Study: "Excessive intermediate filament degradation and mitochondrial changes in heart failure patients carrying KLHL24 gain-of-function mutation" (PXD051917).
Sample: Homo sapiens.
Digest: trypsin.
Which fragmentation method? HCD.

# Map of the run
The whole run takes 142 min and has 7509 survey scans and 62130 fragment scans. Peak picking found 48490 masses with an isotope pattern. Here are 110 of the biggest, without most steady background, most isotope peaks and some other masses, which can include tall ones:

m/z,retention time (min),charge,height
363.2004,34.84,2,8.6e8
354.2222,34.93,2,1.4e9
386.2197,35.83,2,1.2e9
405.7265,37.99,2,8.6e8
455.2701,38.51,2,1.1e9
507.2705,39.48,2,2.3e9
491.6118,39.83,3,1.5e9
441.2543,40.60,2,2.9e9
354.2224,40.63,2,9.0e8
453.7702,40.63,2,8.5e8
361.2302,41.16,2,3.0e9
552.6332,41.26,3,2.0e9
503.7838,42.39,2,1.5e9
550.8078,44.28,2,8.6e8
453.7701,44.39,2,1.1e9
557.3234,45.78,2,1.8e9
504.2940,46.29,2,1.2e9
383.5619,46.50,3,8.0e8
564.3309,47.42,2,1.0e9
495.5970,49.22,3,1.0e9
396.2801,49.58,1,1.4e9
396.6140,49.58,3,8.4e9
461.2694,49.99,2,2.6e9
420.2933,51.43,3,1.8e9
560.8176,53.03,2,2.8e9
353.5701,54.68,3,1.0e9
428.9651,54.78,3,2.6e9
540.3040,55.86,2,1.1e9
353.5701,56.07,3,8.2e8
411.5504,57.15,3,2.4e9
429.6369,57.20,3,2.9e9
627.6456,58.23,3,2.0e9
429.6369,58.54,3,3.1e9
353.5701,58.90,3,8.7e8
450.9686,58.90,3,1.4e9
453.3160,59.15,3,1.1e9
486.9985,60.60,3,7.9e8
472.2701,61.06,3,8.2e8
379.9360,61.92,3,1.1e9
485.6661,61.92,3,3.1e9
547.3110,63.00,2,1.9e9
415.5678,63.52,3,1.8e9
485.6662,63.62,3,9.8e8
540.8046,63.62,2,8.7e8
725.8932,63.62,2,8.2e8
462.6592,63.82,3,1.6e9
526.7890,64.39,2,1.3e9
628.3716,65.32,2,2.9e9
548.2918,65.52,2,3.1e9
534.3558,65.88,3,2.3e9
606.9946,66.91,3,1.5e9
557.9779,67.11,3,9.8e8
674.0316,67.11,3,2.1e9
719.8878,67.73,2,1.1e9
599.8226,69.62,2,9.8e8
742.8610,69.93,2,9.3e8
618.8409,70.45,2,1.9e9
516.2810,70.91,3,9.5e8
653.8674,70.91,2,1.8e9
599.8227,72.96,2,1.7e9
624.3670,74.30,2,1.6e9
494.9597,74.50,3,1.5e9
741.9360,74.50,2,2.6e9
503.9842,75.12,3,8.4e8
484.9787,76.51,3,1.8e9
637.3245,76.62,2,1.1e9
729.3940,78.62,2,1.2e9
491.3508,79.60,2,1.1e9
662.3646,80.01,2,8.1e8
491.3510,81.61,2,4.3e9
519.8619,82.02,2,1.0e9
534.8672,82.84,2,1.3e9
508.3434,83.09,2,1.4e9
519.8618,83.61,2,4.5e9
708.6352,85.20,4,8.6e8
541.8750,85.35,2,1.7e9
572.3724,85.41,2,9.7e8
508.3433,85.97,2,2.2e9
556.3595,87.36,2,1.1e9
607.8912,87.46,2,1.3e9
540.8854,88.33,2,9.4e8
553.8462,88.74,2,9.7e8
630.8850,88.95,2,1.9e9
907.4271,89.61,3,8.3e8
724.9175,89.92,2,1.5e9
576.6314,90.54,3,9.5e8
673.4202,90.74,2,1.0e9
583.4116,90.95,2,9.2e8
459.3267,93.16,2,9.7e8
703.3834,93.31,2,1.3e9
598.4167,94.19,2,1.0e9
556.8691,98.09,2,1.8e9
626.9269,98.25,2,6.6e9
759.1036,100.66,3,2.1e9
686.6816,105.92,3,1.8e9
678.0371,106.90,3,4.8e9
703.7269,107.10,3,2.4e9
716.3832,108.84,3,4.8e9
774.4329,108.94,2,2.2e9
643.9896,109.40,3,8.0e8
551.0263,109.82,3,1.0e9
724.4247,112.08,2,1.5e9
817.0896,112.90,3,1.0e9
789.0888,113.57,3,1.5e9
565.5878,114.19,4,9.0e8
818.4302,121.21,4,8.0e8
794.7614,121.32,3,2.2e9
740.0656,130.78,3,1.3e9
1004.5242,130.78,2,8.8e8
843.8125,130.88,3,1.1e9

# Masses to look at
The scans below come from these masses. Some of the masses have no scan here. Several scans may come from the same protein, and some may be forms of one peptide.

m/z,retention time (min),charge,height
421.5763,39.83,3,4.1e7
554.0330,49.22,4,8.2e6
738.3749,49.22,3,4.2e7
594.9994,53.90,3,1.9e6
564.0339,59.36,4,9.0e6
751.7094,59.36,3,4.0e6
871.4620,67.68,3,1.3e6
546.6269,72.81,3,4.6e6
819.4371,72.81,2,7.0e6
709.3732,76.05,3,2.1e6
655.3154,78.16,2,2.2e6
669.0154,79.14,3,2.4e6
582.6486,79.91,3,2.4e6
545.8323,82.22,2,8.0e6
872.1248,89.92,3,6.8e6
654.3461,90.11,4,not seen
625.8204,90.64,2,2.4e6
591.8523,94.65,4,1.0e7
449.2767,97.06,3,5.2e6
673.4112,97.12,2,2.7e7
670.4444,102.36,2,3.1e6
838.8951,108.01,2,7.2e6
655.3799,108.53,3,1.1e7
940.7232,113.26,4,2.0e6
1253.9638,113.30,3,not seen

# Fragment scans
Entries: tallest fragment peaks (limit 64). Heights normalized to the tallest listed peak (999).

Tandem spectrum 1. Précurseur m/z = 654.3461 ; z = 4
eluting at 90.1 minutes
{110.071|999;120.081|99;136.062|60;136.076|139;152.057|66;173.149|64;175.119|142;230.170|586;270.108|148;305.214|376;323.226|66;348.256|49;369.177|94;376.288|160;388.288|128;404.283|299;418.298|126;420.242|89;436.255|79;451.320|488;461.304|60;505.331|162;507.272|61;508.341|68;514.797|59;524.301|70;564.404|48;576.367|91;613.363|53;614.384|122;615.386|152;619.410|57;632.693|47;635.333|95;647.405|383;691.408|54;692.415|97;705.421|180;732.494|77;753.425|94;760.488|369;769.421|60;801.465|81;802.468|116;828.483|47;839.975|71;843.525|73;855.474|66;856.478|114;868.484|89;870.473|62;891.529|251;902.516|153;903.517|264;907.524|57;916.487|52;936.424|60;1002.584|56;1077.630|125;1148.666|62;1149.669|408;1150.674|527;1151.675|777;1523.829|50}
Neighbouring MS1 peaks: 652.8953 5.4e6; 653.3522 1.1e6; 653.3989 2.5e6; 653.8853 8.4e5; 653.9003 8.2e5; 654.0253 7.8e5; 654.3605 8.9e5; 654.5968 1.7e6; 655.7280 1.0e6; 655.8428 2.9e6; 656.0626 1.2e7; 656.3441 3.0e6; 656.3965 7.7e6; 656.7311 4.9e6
Sequences that fit:
1) (+304.21)-DSQADDPENIK(+304.21)TQELFR, probable
Explained peaks:
120.081  Imm-F
175.119  y1
305.214  cleaved tag
420.242  b1
507.272  b2
613.363  y7(2+)
635.333  b3
839.975  y11(2+)
936.424  b6

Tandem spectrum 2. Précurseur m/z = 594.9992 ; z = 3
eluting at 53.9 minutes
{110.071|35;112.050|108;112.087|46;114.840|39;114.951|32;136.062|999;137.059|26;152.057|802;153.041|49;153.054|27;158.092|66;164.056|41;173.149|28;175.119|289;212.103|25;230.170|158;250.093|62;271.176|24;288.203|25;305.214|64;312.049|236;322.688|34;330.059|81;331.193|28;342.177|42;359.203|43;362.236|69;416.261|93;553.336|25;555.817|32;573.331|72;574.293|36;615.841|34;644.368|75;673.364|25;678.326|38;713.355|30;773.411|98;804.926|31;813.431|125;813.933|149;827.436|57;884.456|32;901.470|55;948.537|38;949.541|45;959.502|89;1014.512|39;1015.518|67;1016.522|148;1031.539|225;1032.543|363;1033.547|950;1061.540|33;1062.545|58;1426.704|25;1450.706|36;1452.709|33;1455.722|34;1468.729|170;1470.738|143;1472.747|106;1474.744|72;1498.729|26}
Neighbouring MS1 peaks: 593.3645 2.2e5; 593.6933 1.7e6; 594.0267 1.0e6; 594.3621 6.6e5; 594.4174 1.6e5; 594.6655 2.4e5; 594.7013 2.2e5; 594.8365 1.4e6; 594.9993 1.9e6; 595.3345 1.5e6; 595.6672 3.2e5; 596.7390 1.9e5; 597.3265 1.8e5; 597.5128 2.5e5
Sequences that fit:
1) (+304.21)-EEDK(+304.21)VGGTPSR, probable
Explained peaks:
112.087  Imm-R-NH3
158.092  y1-NH3
175.119  y1
305.214  cleaved tag
342.177  y3-NH3
359.203  y3
553.336  y8(2+)
555.817  b4(2+)
574.293  y6
673.364  y7
678.326  b3
Probably mixed in: (+304.21)-GPNAEQLR, charge 2, m/z 594.84; its peaks: y2 288.203, y3 416.261, b3 573.331, b4 644.368, b5 773.411, y7 827.436, b6 901.470

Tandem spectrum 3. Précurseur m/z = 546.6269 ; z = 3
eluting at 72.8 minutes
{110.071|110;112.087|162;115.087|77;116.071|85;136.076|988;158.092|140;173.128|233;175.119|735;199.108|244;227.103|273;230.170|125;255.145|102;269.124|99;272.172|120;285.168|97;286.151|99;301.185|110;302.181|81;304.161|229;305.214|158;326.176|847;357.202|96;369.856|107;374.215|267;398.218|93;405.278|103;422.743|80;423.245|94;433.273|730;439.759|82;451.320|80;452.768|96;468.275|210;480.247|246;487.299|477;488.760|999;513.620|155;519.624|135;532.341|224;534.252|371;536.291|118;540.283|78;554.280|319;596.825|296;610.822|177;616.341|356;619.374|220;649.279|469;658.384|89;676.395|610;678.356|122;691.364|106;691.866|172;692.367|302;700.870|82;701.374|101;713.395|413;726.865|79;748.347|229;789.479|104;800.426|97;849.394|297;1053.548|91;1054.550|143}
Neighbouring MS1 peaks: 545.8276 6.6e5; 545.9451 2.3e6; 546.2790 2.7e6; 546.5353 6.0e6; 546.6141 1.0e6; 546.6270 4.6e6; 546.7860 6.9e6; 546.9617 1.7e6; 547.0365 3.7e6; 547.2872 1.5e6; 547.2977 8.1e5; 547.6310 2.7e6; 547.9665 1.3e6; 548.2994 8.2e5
Sequences that fit:
1) (+304.21)-QVSGLTVDTEER, confident
Explained peaks:
112.087  Imm-R-NH3
158.092  y1-NH3
175.119  y1
286.151  y2-H2O
304.161  y2
305.214  cleaved tag
405.278  a1
433.273  b1
532.341  b2
534.252  y4
619.374  b3
649.279  y5
658.384  b4-H2O
676.395  b4
748.347  y6
789.479  b5
849.394  y7
Probably mixed in: (+304.21)-RRDEDMLYSPELAQR, charge 4, m/z 546.54; its peaks: y3 374.215, y4 487.299, y5 616.341, y6 713.395, y7 800.426

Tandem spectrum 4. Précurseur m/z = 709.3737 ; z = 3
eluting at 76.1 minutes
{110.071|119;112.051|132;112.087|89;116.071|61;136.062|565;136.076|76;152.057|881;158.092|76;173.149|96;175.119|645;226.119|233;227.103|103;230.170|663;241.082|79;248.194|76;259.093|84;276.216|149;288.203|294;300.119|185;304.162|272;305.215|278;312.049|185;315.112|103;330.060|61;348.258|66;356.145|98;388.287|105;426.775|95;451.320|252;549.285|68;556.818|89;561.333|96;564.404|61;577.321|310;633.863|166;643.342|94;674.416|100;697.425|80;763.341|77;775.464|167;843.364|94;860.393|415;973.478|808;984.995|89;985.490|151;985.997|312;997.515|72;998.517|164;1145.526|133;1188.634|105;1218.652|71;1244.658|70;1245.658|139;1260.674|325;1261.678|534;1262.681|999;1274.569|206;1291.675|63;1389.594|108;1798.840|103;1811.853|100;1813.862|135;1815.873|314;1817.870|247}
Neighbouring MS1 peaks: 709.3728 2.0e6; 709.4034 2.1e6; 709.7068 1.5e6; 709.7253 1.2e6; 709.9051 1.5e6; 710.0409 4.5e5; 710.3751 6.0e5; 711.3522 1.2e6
Sequences that fit:
1) (+304.21)-K(+304.21)DEGDLPGC(+57.02)LEER, confident
Explained peaks:
112.087  Imm-R-NH3
158.092  y1-NH3
175.119  y1
304.162  y2
305.215  cleaved tag
315.112  internal-PGC(+57.02)
426.775  b2(2+)
577.321  b5(2+)
633.863  b6(2+)
763.341  y6
843.364  y7-NH3
860.393  y7
973.478  y8
1145.526  y10
1274.569  y11
1389.594  y12
Probably mixed in: (+304.21)-GAQLTPEELR, charge 2, m/z 709.40; its peaks: y2 288.203, b3 561.333, y5 643.342, b4 674.416, b5 775.464

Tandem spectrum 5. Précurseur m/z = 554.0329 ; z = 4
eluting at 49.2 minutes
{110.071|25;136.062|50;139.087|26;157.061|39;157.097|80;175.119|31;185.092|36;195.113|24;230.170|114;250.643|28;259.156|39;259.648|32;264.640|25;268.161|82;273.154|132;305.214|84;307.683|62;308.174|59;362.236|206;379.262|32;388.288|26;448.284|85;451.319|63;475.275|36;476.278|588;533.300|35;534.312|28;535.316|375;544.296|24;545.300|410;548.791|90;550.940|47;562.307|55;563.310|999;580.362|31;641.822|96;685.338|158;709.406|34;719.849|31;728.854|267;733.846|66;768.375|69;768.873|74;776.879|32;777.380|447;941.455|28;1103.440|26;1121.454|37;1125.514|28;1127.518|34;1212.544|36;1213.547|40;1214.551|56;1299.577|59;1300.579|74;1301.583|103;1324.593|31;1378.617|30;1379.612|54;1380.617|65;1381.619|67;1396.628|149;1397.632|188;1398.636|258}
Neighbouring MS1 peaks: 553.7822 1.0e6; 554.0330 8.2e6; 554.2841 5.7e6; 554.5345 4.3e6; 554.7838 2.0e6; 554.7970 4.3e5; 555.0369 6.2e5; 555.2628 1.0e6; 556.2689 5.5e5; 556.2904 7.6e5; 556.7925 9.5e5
Sequences that fit:
1) (+304.21)-GNSPPSSGEAC(+57.02)REEK(+304.21), confident
Explained peaks:
157.097  internal-SP-CO
185.092  internal-SP
195.113  internal-PP
305.214  cleaved tag
362.236  b1
448.284  a2
451.319  y1
476.278  b2
535.316  a3
545.300  b3-H2O
548.791  y6(2+)
550.940  y12(3+)
563.310  b3
580.362  y2
641.822  y8(2+)
685.338  y9(2+)
709.406  y3
719.849  y10-H2O(2+)
728.854  y10(2+)
768.375  y11-H2O(2+)
768.873  y11-NH3(2+)
777.380  y11(2+)

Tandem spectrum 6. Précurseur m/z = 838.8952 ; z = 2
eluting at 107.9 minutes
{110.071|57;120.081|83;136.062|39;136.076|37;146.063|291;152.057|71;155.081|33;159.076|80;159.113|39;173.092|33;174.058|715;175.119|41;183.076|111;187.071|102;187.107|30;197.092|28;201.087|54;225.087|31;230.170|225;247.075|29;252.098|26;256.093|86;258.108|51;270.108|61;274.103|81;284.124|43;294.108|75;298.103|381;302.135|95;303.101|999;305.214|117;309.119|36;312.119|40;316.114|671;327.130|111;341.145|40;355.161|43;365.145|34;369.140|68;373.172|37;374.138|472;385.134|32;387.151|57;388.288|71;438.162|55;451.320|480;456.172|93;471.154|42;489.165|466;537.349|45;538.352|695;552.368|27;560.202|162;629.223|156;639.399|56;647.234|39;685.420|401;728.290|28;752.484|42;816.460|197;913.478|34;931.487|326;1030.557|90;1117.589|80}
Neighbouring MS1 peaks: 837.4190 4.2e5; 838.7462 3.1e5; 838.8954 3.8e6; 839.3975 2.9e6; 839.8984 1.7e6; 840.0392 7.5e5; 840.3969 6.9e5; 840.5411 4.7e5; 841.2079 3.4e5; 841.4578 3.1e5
Sequences that fit:
1) (+42.01)-MEADASVDMFSK(+304.21), confident
Explained peaks:
120.081  Imm-F
146.063  a1
159.076  internal-AS
159.113  internal-SV-CO
173.092  internal-EA-CO
174.058  b1
183.076  internal-EA-H2O
187.071  internal-AD
187.107  internal-SV
201.087  internal-EA
247.075  internal-DM
256.093  internal-DAS-H2O
258.108  internal-ADA
274.103  internal-DAS
284.124  internal-SVD-H2O
298.103  internal-EAD-H2O
302.135  internal-SVD
303.101  b2
305.214  cleaved tag
316.114  internal-EAD
373.172  internal-DASV
374.138  b3
387.151  internal-EADA
451.320  y1
471.154  b4-H2O
489.165  b4
538.352  y2
560.202  b5
629.223  b6-H2O
647.234  b6
685.420  y3
728.290  b7-H2O
816.460  y4
913.478  y5-H2O
931.487  y5
1030.557  y6
1117.589  y7

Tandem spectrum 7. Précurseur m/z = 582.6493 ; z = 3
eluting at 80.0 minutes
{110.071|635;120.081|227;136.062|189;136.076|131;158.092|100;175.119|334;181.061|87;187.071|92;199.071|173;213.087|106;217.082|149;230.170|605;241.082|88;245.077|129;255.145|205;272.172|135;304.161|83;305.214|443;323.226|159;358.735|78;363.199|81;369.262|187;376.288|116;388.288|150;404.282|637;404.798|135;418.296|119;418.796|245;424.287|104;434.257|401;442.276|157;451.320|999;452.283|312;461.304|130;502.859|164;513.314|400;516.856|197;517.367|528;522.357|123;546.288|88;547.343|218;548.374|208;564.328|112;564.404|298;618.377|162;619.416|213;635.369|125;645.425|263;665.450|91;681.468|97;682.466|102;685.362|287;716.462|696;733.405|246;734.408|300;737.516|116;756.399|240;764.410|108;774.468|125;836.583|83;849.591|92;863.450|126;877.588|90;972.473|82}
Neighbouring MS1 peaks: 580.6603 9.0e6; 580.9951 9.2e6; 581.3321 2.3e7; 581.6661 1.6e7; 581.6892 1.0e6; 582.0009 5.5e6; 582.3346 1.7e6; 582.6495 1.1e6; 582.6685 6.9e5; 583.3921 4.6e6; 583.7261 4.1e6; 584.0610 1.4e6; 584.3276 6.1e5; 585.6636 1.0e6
Sequences that fit:
1) (+304.21)-VIQESEAGDAGLPR, confident
Explained peaks:
158.092  y1-NH3
175.119  y1
255.145  y2-NH3
272.172  y2
305.214  cleaved tag
376.288  a1
404.282  b1
442.276  y4
513.314  y5
517.367  b2
645.425  b3
685.362  y7
756.399  y8
774.468  b4
972.473  y10
Probably mixed in: (+304.21)-TGTAEM(+15.99)SSILEER, charge 3, m/z 581.96; its peaks: y2 304.161, y4 546.288, b3 564.328, b4 635.369, b5 764.410

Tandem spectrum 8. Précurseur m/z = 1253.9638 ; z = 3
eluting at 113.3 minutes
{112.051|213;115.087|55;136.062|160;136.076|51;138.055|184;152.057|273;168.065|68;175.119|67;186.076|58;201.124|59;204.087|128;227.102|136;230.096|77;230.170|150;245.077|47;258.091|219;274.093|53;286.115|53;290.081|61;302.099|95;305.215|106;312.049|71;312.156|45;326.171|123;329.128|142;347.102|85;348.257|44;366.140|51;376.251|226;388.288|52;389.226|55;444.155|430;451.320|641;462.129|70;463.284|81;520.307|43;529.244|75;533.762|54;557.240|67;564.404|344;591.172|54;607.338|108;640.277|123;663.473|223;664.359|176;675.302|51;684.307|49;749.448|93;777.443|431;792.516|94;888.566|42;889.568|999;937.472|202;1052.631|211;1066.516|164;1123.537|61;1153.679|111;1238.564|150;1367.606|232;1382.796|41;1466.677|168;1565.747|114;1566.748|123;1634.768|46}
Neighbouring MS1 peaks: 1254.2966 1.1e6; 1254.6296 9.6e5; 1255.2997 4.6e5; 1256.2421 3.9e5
Sequences that fit:
1) (+304.21)-ASGSGLC(+57.02)EGDEVVSINGNPC(+57.02)ADLTYPEVIK(+304.21), confident
Explained peaks:
136.076  Imm-Y
201.124  internal-SI
227.102  internal-PE
230.096  internal-PC(+57.02)-CO
245.077  internal-DE
258.091  internal-PC(+57.02)
286.115  internal-NGN
290.081  internal-C(+57.02)E
302.099  internal-EGD
305.215  cleaved tag
326.171  internal-PEV
329.128  internal-PC(+57.02)A
347.102  internal-C(+57.02)EG
348.257  a1
376.251  b1
444.155  internal-PC(+57.02)AD
451.320  y1
462.129  internal-C(+57.02)EGD
463.284  b2
520.307  b3
557.240  internal-PC(+57.02)ADL
564.404  y2
607.338  b4
663.473  y3
664.359  b5
749.448  a6
777.443  b6
792.516  y4
889.568  y5
937.472  b7
1052.631  y6
1066.516  b8
1123.537  b9
1153.679  y7
1238.564  b10
1367.606  b11
1466.677  b12
1565.747  b13
1566.748  b13 M+1
1634.768  b14-H2O

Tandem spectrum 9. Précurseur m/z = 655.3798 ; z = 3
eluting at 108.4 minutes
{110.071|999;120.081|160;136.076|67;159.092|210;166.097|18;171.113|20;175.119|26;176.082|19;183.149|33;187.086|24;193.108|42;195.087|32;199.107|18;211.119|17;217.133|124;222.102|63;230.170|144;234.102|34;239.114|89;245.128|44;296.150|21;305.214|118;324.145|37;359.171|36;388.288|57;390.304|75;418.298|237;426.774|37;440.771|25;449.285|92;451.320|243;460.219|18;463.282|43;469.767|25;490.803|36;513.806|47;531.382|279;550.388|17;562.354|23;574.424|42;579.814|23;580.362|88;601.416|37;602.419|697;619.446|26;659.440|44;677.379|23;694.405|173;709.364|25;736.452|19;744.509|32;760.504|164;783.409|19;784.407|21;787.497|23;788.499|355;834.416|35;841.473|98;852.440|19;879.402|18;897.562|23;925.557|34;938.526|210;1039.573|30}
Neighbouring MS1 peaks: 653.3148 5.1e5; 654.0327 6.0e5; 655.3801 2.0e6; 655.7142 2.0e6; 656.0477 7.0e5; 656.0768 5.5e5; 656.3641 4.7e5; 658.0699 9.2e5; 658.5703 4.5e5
Sequences that fit: no confident match

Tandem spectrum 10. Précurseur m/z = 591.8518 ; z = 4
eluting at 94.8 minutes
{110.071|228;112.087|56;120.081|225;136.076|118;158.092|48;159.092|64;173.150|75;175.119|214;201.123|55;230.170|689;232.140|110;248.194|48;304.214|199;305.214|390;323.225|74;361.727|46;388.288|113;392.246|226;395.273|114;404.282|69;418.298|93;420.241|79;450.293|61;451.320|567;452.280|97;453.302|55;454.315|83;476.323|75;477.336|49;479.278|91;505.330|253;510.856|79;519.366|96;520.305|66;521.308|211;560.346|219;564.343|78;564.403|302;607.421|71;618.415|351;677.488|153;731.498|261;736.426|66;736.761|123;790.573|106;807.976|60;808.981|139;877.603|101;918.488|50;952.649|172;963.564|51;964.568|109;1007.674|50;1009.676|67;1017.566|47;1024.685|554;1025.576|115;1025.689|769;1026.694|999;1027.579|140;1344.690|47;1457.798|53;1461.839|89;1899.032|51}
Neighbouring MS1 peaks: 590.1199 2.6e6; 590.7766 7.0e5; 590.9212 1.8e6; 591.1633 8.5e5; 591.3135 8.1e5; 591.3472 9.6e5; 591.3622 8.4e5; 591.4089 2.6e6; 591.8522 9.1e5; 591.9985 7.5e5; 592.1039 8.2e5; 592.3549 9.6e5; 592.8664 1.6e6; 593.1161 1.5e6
Sequences that fit:
1) (+304.21)-K(+304.21)AVLFC(+57.02)LSDDK(+304.21)R, probable
Explained peaks:
112.087  Imm-R-NH3
120.081  Imm-F
158.092  y1-NH3
175.119  y1
304.214  y2(2+)
305.214  cleaved tag
361.727  y3(2+)
454.315  b3(2+)
510.856  b4(2+)
607.421  y2
1344.690  y8

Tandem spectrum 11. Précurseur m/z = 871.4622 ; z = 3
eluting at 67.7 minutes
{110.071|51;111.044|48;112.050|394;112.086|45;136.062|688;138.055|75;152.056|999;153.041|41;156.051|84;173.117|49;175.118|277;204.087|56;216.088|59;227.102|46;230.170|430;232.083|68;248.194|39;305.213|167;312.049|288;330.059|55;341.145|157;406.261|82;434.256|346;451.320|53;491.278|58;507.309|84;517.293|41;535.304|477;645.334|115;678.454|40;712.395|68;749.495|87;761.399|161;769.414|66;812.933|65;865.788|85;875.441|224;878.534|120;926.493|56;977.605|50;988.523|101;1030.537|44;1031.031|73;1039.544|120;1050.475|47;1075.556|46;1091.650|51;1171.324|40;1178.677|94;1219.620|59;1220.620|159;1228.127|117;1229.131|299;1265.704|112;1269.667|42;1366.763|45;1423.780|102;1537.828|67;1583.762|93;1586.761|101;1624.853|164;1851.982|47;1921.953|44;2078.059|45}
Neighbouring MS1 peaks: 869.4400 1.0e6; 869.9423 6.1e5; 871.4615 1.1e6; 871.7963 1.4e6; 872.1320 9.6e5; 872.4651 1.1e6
Sequences that fit:
1) (+304.21)-ETPENLSNGTSSNVEAAK(+304.21)R, confident
Explained peaks:
112.086  Imm-R-NH3
175.118  y1
227.102  internal-PE
305.213  cleaved tag
341.145  internal-PEN
406.261  a1
434.256  b1
507.309  a2
517.293  b2-H2O
535.304  b2
678.454  y3
712.395  y11(2+)
749.495  y4
761.399  b4
769.414  y12(2+)
812.933  y13(2+)
865.788  parent-NH3(3+)
875.441  b5
878.534  y5
926.493  y15(2+)
977.605  y6
988.523  b6
1030.537  y17-H2O(2+)
1031.031  y17-NH3(2+)
1039.544  y17(2+)
1075.556  b7
1091.650  y7
1178.677  y8
1265.704  y9
1366.763  y10
1423.780  y11
1537.828  y12
1624.853  y13
1851.982  y15
2078.059  y17

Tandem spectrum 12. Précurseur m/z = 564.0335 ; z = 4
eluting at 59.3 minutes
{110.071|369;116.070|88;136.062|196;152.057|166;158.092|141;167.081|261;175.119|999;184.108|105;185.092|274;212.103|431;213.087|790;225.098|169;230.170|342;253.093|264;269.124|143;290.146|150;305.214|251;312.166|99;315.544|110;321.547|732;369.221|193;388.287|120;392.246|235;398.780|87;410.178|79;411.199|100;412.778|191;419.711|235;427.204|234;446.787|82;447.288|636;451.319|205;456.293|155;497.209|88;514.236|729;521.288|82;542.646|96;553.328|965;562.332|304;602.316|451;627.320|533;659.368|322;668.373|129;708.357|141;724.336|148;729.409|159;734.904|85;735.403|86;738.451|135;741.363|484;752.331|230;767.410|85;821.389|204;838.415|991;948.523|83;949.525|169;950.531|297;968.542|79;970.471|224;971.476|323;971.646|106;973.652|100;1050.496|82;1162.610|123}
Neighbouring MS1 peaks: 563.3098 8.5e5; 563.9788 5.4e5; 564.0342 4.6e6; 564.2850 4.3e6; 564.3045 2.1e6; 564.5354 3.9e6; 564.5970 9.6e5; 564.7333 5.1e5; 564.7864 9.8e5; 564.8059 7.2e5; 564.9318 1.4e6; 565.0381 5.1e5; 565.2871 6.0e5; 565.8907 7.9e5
Sequences that fit:
1) (+304.21)-SK(+304.21)S(+79.97)PDPDPNLSHDR, probable
Explained peaks:
110.071  Imm-H
158.092  y1-NH3
175.119  y1
184.108  internal-PN-CO
185.092  internal-PD-CO
212.103  internal-PN
213.087  internal-PD
225.098  internal-SH
253.093  internal-HD
290.146  y2
305.214  cleaved tag
392.246  b1
410.178  y3-NH3
411.199  y7-NH3(2+)
412.778  b2(2+)
419.711  y7(2+)
427.204  y3
447.288  b3-H3PO4(2+)
497.209  y4-NH3
514.236  y4
553.328  b5-H3PO4(2+)
602.316  b5(2+)
627.320  y5
659.368  b7-H3PO4(2+)
708.357  b7(2+)
724.336  y6-NH3
741.363  y6
821.389  y7-NH3
838.415  y7
1050.496  y9

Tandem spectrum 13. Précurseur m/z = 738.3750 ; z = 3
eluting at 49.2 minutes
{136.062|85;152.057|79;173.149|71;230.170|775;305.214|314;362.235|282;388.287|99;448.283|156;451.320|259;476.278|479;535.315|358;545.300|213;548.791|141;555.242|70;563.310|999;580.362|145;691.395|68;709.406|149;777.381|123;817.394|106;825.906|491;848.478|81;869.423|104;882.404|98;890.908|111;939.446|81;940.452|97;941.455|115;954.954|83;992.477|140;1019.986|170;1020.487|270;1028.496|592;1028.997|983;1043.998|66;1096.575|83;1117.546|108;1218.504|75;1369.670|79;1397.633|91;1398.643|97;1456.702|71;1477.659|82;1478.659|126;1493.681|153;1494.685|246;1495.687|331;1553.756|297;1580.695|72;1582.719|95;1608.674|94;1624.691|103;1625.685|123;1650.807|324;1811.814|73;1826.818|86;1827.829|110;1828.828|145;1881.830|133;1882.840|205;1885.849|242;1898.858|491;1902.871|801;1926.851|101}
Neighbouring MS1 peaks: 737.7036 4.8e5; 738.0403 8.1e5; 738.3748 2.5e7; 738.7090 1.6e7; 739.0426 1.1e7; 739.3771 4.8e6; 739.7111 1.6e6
The same neutral mass as scan 5, at another charge and at about the same time. The peaks in common include scan 5's b1, b2, b3, y1, y2, y3, y6(2+) and y11(2+).
Sequences that fit:
1) (+304.21)-GNSPPSSGEAC(+57.02)REEK(+304.21), confident
Explained peaks:
305.214  cleaved tag
362.235  b1
448.283  a2
451.320  y1
476.278  b2
535.315  a3
545.300  b3-H2O
548.791  y6(2+)
555.242  internal-PPSSGE
563.310  b3
580.362  y2
691.395  y3-H2O
709.406  y3
777.381  y11(2+)
825.906  y12(2+)
848.478  y4-NH3
869.423  y13(2+)
1096.575  y6
1117.546  b9
1369.670  y9
1456.702  y10
1553.756  y11
1650.807  y12

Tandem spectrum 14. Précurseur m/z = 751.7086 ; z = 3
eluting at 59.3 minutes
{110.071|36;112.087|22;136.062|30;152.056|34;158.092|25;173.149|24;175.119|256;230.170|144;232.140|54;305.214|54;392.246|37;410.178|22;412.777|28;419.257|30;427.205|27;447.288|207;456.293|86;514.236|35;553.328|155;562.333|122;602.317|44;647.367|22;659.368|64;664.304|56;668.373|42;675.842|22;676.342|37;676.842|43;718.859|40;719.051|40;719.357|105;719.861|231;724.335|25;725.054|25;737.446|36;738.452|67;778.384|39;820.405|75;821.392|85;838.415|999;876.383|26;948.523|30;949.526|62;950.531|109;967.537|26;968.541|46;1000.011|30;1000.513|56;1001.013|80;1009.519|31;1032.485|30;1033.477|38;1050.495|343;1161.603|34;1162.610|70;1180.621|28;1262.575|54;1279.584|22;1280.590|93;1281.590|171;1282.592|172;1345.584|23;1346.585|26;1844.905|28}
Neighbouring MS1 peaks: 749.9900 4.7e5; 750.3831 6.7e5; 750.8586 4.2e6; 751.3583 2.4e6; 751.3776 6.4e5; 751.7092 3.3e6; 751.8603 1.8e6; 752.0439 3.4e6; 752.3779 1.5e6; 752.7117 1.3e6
Same neutral mass as scan 12, at another charge and at about the same time. Recurring here: scan 12's b1, b2(2+), b5(2+), y1, y3, y4, y7 and y9.
Sequences that fit:
1) (+304.21)-SK(+304.21)S(+79.97)PDPDPNLSHDR, confident
Explained peaks:
110.071  Imm-H
112.087  Imm-R-NH3
158.092  y1-NH3
175.119  y1
305.214  cleaved tag
392.246  b1
410.178  y3-NH3
412.777  b2(2+)
427.205  y3
447.288  b3-H3PO4(2+)
514.236  y4
553.328  b5-H3PO4(2+)
602.317  b5(2+)
659.368  b7-H3PO4(2+)
664.304  internal-PNLSHD
719.051  parent-H3PO4(3+)
724.335  y6-NH3
820.405  y7-H2O
821.392  y7-NH3
838.415  y7
1032.485  y9-H2O
1033.477  y9-NH3
1050.495  y9
1262.575  y11

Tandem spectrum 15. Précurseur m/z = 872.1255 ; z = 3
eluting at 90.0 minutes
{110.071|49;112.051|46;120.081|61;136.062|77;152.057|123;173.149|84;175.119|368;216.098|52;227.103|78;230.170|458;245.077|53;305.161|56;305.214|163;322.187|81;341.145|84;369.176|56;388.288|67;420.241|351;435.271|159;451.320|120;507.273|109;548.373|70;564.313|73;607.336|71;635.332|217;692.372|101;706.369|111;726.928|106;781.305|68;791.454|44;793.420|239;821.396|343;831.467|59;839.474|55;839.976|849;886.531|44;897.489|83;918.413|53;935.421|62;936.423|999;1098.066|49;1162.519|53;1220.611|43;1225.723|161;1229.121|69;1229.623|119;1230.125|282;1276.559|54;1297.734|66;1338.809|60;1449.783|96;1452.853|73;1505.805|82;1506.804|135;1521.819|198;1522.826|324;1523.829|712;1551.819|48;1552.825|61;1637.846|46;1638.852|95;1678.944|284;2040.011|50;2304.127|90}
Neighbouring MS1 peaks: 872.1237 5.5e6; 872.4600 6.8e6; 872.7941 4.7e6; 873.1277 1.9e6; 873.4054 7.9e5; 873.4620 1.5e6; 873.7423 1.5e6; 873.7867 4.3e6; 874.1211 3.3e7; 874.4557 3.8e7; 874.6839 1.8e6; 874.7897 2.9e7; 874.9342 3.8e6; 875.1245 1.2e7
Same neutral mass as scan 1, at another charge and at about the same time. The peaks in common include scan 1's b1, b2, b3, b6, y1 and y11(2+).
Sequences that fit:
1) (+304.21)-DSQADDPENIK(+304.21)TQELFR, confident
Explained peaks:
120.081  Imm-F
175.119  y1
216.098  internal-SQ
227.103  internal-PE
305.161  y2-NH3
305.214  cleaved tag
322.187  y2
341.145  internal-PEN
420.241  b1
435.271  y3
507.273  b2
564.313  y4
607.336  a3
635.332  b3
692.372  y5
706.369  b4
726.928  y9(2+)
791.454  y10(2+)
793.420  y6
821.396  b5
831.467  y11-NH3(2+)
839.976  y11(2+)
886.531  internal-PENIK(+304.21)
897.489  y12(2+)
918.413  b6-H2O
936.423  b6
1098.066  y16(2+)
1162.519  b8
1225.723  y7
1276.559  b9
1338.809  y8
1452.853  y9
1678.944  y11

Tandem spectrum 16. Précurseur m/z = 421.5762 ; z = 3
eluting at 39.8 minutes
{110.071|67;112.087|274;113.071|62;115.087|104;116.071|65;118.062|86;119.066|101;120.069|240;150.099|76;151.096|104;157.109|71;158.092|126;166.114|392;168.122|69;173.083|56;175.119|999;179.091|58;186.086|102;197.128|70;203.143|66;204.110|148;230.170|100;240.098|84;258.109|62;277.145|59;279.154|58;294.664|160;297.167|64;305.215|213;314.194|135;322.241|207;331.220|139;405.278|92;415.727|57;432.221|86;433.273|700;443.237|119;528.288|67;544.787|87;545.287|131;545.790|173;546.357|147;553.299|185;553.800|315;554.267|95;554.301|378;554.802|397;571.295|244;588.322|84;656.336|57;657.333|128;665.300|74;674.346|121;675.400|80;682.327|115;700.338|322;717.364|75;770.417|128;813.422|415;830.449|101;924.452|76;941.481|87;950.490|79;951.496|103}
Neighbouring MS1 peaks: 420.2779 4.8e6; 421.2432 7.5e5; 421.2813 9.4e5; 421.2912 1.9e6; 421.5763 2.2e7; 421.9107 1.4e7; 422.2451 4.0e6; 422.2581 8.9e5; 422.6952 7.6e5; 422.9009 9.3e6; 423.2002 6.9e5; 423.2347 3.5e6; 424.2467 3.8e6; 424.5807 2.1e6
Sequences that fit:
1) (+304.21)-QLEQERR, confident
Explained peaks:
112.087  Imm-R-NH3
157.109  y1-H2O
158.092  y1-NH3
166.114  y2(2+)
175.119  y1
240.098  internal-EQ-H2O
258.109  internal-EQ
294.664  y4(2+)
305.215  cleaved tag
314.194  y2-NH3
331.220  y2
405.278  a1
415.727  y6(2+)
433.273  b1
443.237  y3-NH3
546.357  b2
571.295  y4-NH3
588.322  y4
675.400  b3
700.338  y5-NH3
717.364  y5
813.422  y6-NH3
830.449  y6

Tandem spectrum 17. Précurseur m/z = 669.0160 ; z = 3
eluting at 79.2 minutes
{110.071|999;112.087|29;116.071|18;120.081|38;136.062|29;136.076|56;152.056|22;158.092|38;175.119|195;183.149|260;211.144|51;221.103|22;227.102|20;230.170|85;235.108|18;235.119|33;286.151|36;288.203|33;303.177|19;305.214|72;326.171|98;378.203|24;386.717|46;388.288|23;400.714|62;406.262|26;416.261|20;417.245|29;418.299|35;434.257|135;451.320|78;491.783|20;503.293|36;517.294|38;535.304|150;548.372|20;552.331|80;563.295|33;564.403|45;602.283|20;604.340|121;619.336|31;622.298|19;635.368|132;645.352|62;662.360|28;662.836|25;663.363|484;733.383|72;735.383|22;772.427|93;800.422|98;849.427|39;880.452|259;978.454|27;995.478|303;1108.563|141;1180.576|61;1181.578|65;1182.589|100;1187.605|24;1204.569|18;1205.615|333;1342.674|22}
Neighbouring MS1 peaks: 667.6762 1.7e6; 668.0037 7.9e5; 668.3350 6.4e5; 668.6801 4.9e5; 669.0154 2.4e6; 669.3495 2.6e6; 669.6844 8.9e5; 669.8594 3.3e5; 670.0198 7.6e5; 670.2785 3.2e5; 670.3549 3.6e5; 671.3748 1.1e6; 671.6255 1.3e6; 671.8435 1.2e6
Sequences that fit:
1) (+304.21)-ETQHPIDFETSLQR, confident
Explained peaks:
110.071  Imm-H
112.087  Imm-R-NH3
120.081  Imm-F
158.092  y1-NH3
175.119  y1
183.149  internal-PI-CO
211.144  internal-PI
235.119  internal-HP
286.151  y2-NH3
303.177  y2
305.214  cleaved tag
326.171  internal-PID
400.714  b4(2+)
406.262  a1
416.261  y3
434.257  b1
503.293  y4
517.294  b2-H2O
535.304  b2
563.295  b7(2+)
602.283  internal-PIDFE
604.340  y5
635.368  a3
645.352  b3-H2O
662.836  y11-H2O(2+)
663.363  b3
733.383  y6
772.427  a4
800.422  b4
880.452  y7
978.454  y8-NH3
995.478  y8
1108.563  y9
1187.605  y10-H2O
1205.615  y10
1342.674  y11

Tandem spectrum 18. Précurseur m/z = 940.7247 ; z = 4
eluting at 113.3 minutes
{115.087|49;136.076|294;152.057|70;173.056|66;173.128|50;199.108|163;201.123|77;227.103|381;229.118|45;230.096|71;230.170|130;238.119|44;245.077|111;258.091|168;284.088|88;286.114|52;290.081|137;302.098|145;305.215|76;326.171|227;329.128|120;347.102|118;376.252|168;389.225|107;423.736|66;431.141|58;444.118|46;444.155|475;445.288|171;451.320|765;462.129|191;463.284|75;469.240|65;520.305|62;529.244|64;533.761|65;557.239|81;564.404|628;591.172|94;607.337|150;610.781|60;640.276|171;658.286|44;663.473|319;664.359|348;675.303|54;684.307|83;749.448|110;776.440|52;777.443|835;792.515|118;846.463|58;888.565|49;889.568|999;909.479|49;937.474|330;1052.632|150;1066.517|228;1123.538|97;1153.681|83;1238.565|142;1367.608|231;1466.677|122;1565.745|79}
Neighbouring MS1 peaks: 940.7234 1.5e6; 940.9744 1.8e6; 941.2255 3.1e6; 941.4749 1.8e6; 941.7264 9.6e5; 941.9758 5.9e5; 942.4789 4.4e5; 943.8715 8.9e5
The same neutral mass as scan 8, at another charge and at about the same time. Recurring here: scan 8's b13, y1, y2, y3, y4, y5, y6 and y7.
Sequences that fit:
1) (+304.21)-ASGSGLC(+57.02)EGDEVVSINGNPC(+57.02)ADLTYPEVIK(+304.21), confident
Explained peaks:
136.076  Imm-Y
173.056  internal-GD
173.128  internal-SI-CO
199.108  internal-PE-CO
201.123  internal-SI
227.103  internal-PE
229.118  internal-EV
230.096  internal-PC(+57.02)-CO
245.077  internal-DE
258.091  internal-PC(+57.02)
284.088  internal-EGD-H2O
286.114  internal-NGN
290.081  internal-C(+57.02)E
302.098  internal-EGD
305.215  cleaved tag
326.171  internal-PEV
329.128  internal-PC(+57.02)A
347.102  internal-C(+57.02)EG
376.252  b1
431.141  internal-EGDE
444.155  internal-PC(+57.02)AD
445.288  y5(2+)
451.320  y1
462.129  internal-C(+57.02)EGD
463.284  b2
520.305  b3
557.239  internal-PC(+57.02)ADL
564.404  y2
607.337  b4
658.286  internal-PC(+57.02)ADLT
663.473  y3
664.359  b5
749.448  a6
777.443  b6
792.515  y4
889.568  y5
909.479  a7
937.474  b7
1052.632  y6
1066.517  b8
1123.538  b9
1153.681  y7
1238.565  b10
1367.608  b11
1466.677  b12
1565.745  b13

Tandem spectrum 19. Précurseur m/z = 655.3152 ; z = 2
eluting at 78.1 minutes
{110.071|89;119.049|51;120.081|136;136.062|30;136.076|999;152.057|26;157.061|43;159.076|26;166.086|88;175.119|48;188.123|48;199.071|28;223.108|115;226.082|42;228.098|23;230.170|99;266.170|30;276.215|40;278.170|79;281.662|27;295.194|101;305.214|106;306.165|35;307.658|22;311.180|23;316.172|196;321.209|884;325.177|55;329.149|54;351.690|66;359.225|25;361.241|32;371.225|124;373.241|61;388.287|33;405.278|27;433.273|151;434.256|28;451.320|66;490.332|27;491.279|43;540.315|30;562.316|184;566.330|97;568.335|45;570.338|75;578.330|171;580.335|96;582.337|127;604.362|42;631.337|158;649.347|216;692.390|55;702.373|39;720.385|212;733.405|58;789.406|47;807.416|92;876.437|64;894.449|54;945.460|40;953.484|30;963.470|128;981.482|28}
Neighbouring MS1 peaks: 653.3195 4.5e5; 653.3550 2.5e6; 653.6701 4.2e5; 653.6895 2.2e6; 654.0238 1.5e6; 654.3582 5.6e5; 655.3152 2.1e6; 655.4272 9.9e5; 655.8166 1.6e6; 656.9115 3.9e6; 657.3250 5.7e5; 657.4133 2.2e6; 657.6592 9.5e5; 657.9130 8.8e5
Sequences that fit:
1) (+304.21)-QESASSSYF, confident
Explained peaks:
120.081  Imm-F
136.076  Imm-Y
159.076  internal-SA
166.086  y1
305.214  cleaved tag
329.149  y2
405.278  a1
433.273  b1
562.316  b2
631.337  b3-H2O
649.347  b3
692.390  a4
702.373  b4-H2O
720.385  b4
789.406  b5-H2O
807.416  b5
876.437  b6-H2O
894.449  b6
953.484  a7
963.470  b7-H2O
981.482  b7

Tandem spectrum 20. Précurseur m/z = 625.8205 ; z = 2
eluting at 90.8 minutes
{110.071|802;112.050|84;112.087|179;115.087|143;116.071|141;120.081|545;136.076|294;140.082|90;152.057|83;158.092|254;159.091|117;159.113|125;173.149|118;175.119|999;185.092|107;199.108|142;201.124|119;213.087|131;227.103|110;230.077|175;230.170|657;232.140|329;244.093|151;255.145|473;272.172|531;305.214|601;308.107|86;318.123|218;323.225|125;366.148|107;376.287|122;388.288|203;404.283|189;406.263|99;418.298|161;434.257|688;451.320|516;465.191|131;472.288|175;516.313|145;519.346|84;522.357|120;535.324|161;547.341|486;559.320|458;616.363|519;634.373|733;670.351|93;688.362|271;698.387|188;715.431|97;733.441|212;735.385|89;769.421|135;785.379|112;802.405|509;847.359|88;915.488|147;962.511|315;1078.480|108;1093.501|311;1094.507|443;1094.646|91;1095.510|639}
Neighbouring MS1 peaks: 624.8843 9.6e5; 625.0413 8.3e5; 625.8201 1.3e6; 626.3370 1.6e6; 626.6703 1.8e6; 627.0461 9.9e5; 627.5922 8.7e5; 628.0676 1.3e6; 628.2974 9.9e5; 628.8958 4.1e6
Sequences that fit:
1) (+304.21)-VMYAFC(+57.02)R, probable
Explained peaks:
112.087  Imm-R-NH3
120.081  Imm-F
136.076  Imm-Y
158.092  y1-NH3
175.119  y1
305.214  cleaved tag
318.123  y2-NH3
376.287  a1
404.283  b1
465.191  y3-NH3
535.324  b2
698.387  b3
769.421  b4
847.359  y6

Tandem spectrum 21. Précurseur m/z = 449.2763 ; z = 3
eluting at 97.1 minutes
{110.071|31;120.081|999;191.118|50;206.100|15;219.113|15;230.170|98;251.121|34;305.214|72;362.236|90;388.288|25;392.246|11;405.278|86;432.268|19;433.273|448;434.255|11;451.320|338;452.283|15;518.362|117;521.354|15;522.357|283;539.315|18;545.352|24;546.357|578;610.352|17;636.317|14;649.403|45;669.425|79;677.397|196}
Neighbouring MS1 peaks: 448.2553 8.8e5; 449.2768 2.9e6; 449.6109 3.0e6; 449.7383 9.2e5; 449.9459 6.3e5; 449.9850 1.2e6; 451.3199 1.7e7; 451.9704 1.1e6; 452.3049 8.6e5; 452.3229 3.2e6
Sequences that fit:
1) (+304.21)-GALMFAK(+304.21), confident
Explained peaks:
120.081  Imm-F
191.118  internal-FA-CO
219.113  internal-FA
305.214  cleaved tag
362.236  b1
405.278  a2
433.273  b2
451.320  y1
518.362  a3
522.357  y2
546.357  b3
649.403  a4
669.425  y3
677.397  b4

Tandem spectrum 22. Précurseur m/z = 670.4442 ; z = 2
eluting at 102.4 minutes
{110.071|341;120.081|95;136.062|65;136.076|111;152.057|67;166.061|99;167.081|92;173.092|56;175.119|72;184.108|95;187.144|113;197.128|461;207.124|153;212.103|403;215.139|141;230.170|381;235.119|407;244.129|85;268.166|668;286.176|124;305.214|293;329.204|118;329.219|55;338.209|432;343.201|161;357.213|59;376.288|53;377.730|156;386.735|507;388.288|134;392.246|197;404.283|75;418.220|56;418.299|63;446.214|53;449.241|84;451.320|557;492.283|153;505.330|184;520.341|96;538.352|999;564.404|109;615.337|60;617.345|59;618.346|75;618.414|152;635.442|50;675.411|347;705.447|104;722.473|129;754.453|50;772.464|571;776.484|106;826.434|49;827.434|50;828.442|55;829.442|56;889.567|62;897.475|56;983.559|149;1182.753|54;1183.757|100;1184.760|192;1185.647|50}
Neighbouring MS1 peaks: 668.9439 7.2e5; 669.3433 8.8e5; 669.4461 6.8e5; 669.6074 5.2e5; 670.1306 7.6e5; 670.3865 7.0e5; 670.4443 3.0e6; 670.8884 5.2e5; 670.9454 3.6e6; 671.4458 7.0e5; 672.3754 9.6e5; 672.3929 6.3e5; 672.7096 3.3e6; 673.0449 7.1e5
Sequences that fit:
1) (+304.21)-SLISALK(+304.21), likely
2) (+304.21)-SLISAIK(+304.21), unlikely
Mass alone cannot separate the I and L versions.
Explained peaks (top candidate):
305.214  cleaved tag
392.246  b1
451.320  y1
505.330  b2
564.404  y2
618.414  b3
635.442  y3
705.447  b4
722.473  y4
776.484  b5
889.567  b6

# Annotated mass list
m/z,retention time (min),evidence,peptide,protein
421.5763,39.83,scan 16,(+304.21)-QLEQERR,DBNL
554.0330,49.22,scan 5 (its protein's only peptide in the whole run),(+304.21)-GNSPPSSGEAC(+57.02)REEK(+304.21),NAA10 (rests on one peptide)
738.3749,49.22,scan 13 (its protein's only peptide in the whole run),(+304.21)-GNSPPSSGEAC(+57.02)REEK(+304.21),NAA10 (rests on one peptide)
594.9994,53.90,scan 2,(+304.21)-EEDK(+304.21)VGGTPSR,SYNPO2
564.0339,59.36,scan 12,(+304.21)-SK(+304.21)S(+79.97)PDPDPNLSHDR,SYNPO2
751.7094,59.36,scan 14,(+304.21)-SK(+304.21)S(+79.97)PDPDPNLSHDR,SYNPO2
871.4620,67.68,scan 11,(+304.21)-ETPENLSNGTSSNVEAAK(+304.21)R,PSD3
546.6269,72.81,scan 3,(+304.21)-QVSGLTVDTEER,EIF4G3
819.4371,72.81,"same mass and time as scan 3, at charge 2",(+304.21)-QVSGLTVDTEER,EIF4G3
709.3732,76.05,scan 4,(+304.21)-K(+304.21)DEGDLPGC(+57.02)LEER,PWWP3B
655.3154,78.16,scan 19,(+304.21)-QESASSSYF,SYNPO2
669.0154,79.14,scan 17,(+304.21)-ETQHPIDFETSLQR,PSD3
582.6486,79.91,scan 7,(+304.21)-VIQESEAGDAGLPR,SYNPO2
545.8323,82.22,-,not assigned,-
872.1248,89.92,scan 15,(+304.21)-DSQADDPENIK(+304.21)TQELFR,EIF4G3
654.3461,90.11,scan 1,(+304.21)-DSQADDPENIK(+304.21)TQELFR,EIF4G3
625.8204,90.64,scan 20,(+304.21)-VMYAFC(+57.02)R,DBNL
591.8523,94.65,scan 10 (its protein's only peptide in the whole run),(+304.21)-K(+304.21)AVLFC(+57.02)LSDDK(+304.21)R,CFL2 (rests on one peptide)
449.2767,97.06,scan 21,(+304.21)-GALMFAK(+304.21),SYNPO2
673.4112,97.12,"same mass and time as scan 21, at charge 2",(+304.21)-GALMFAK(+304.21),SYNPO2
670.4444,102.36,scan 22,(+304.21)-SLISALK(+304.21) (I or L uncertain),PSD3 (or a close relative)
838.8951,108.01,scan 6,(+42.01)-MEADASVDMFSK(+304.21),TXNDC9
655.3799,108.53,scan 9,not assigned,-
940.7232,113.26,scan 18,(+304.21)-ASGSGLC(+57.02)EGDEVVSINGNPC(+57.02)ADLTYPEVIK(+304.21),SYNPO2
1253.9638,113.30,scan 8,(+304.21)-ASGSGLC(+57.02)EGDEVVSINGNPC(+57.02)ADLTYPEVIK(+304.21),SYNPO2

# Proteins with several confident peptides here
- Scans 1, 3 and 15: 2 peptides of Eukaryotic translation initiation factor 4 gamma 3 (EIF4G3, O43432). These scans cover residues 740-756 and 776-787 of its 1585 residues.
- Scans 2, 7, 8, 12, 14, 18, 19 and 21: 6 peptides of Synaptopodin-2 (SYNPO2, Q9UMS6). These scans cover residues 42-71, 224-237, 270-283, 491-497, 510-520 and 1059-1067 of its 1093 residues.
- Scans 11, 17 and 22: 3 peptides of PH and SEC7 domain-containing protein 3 (PSD3, Q9NYI0). These scans cover residues 133-139, 315-328 and 569-587 of its 1048 residues. 1 of the peptides could also come from a close relative.
- Scans 16 and 20: 2 peptides of Drebrin-like protein (DBNL, Q9UJU6). These scans cover residues 62-68 and 204-210 of its 430 residues.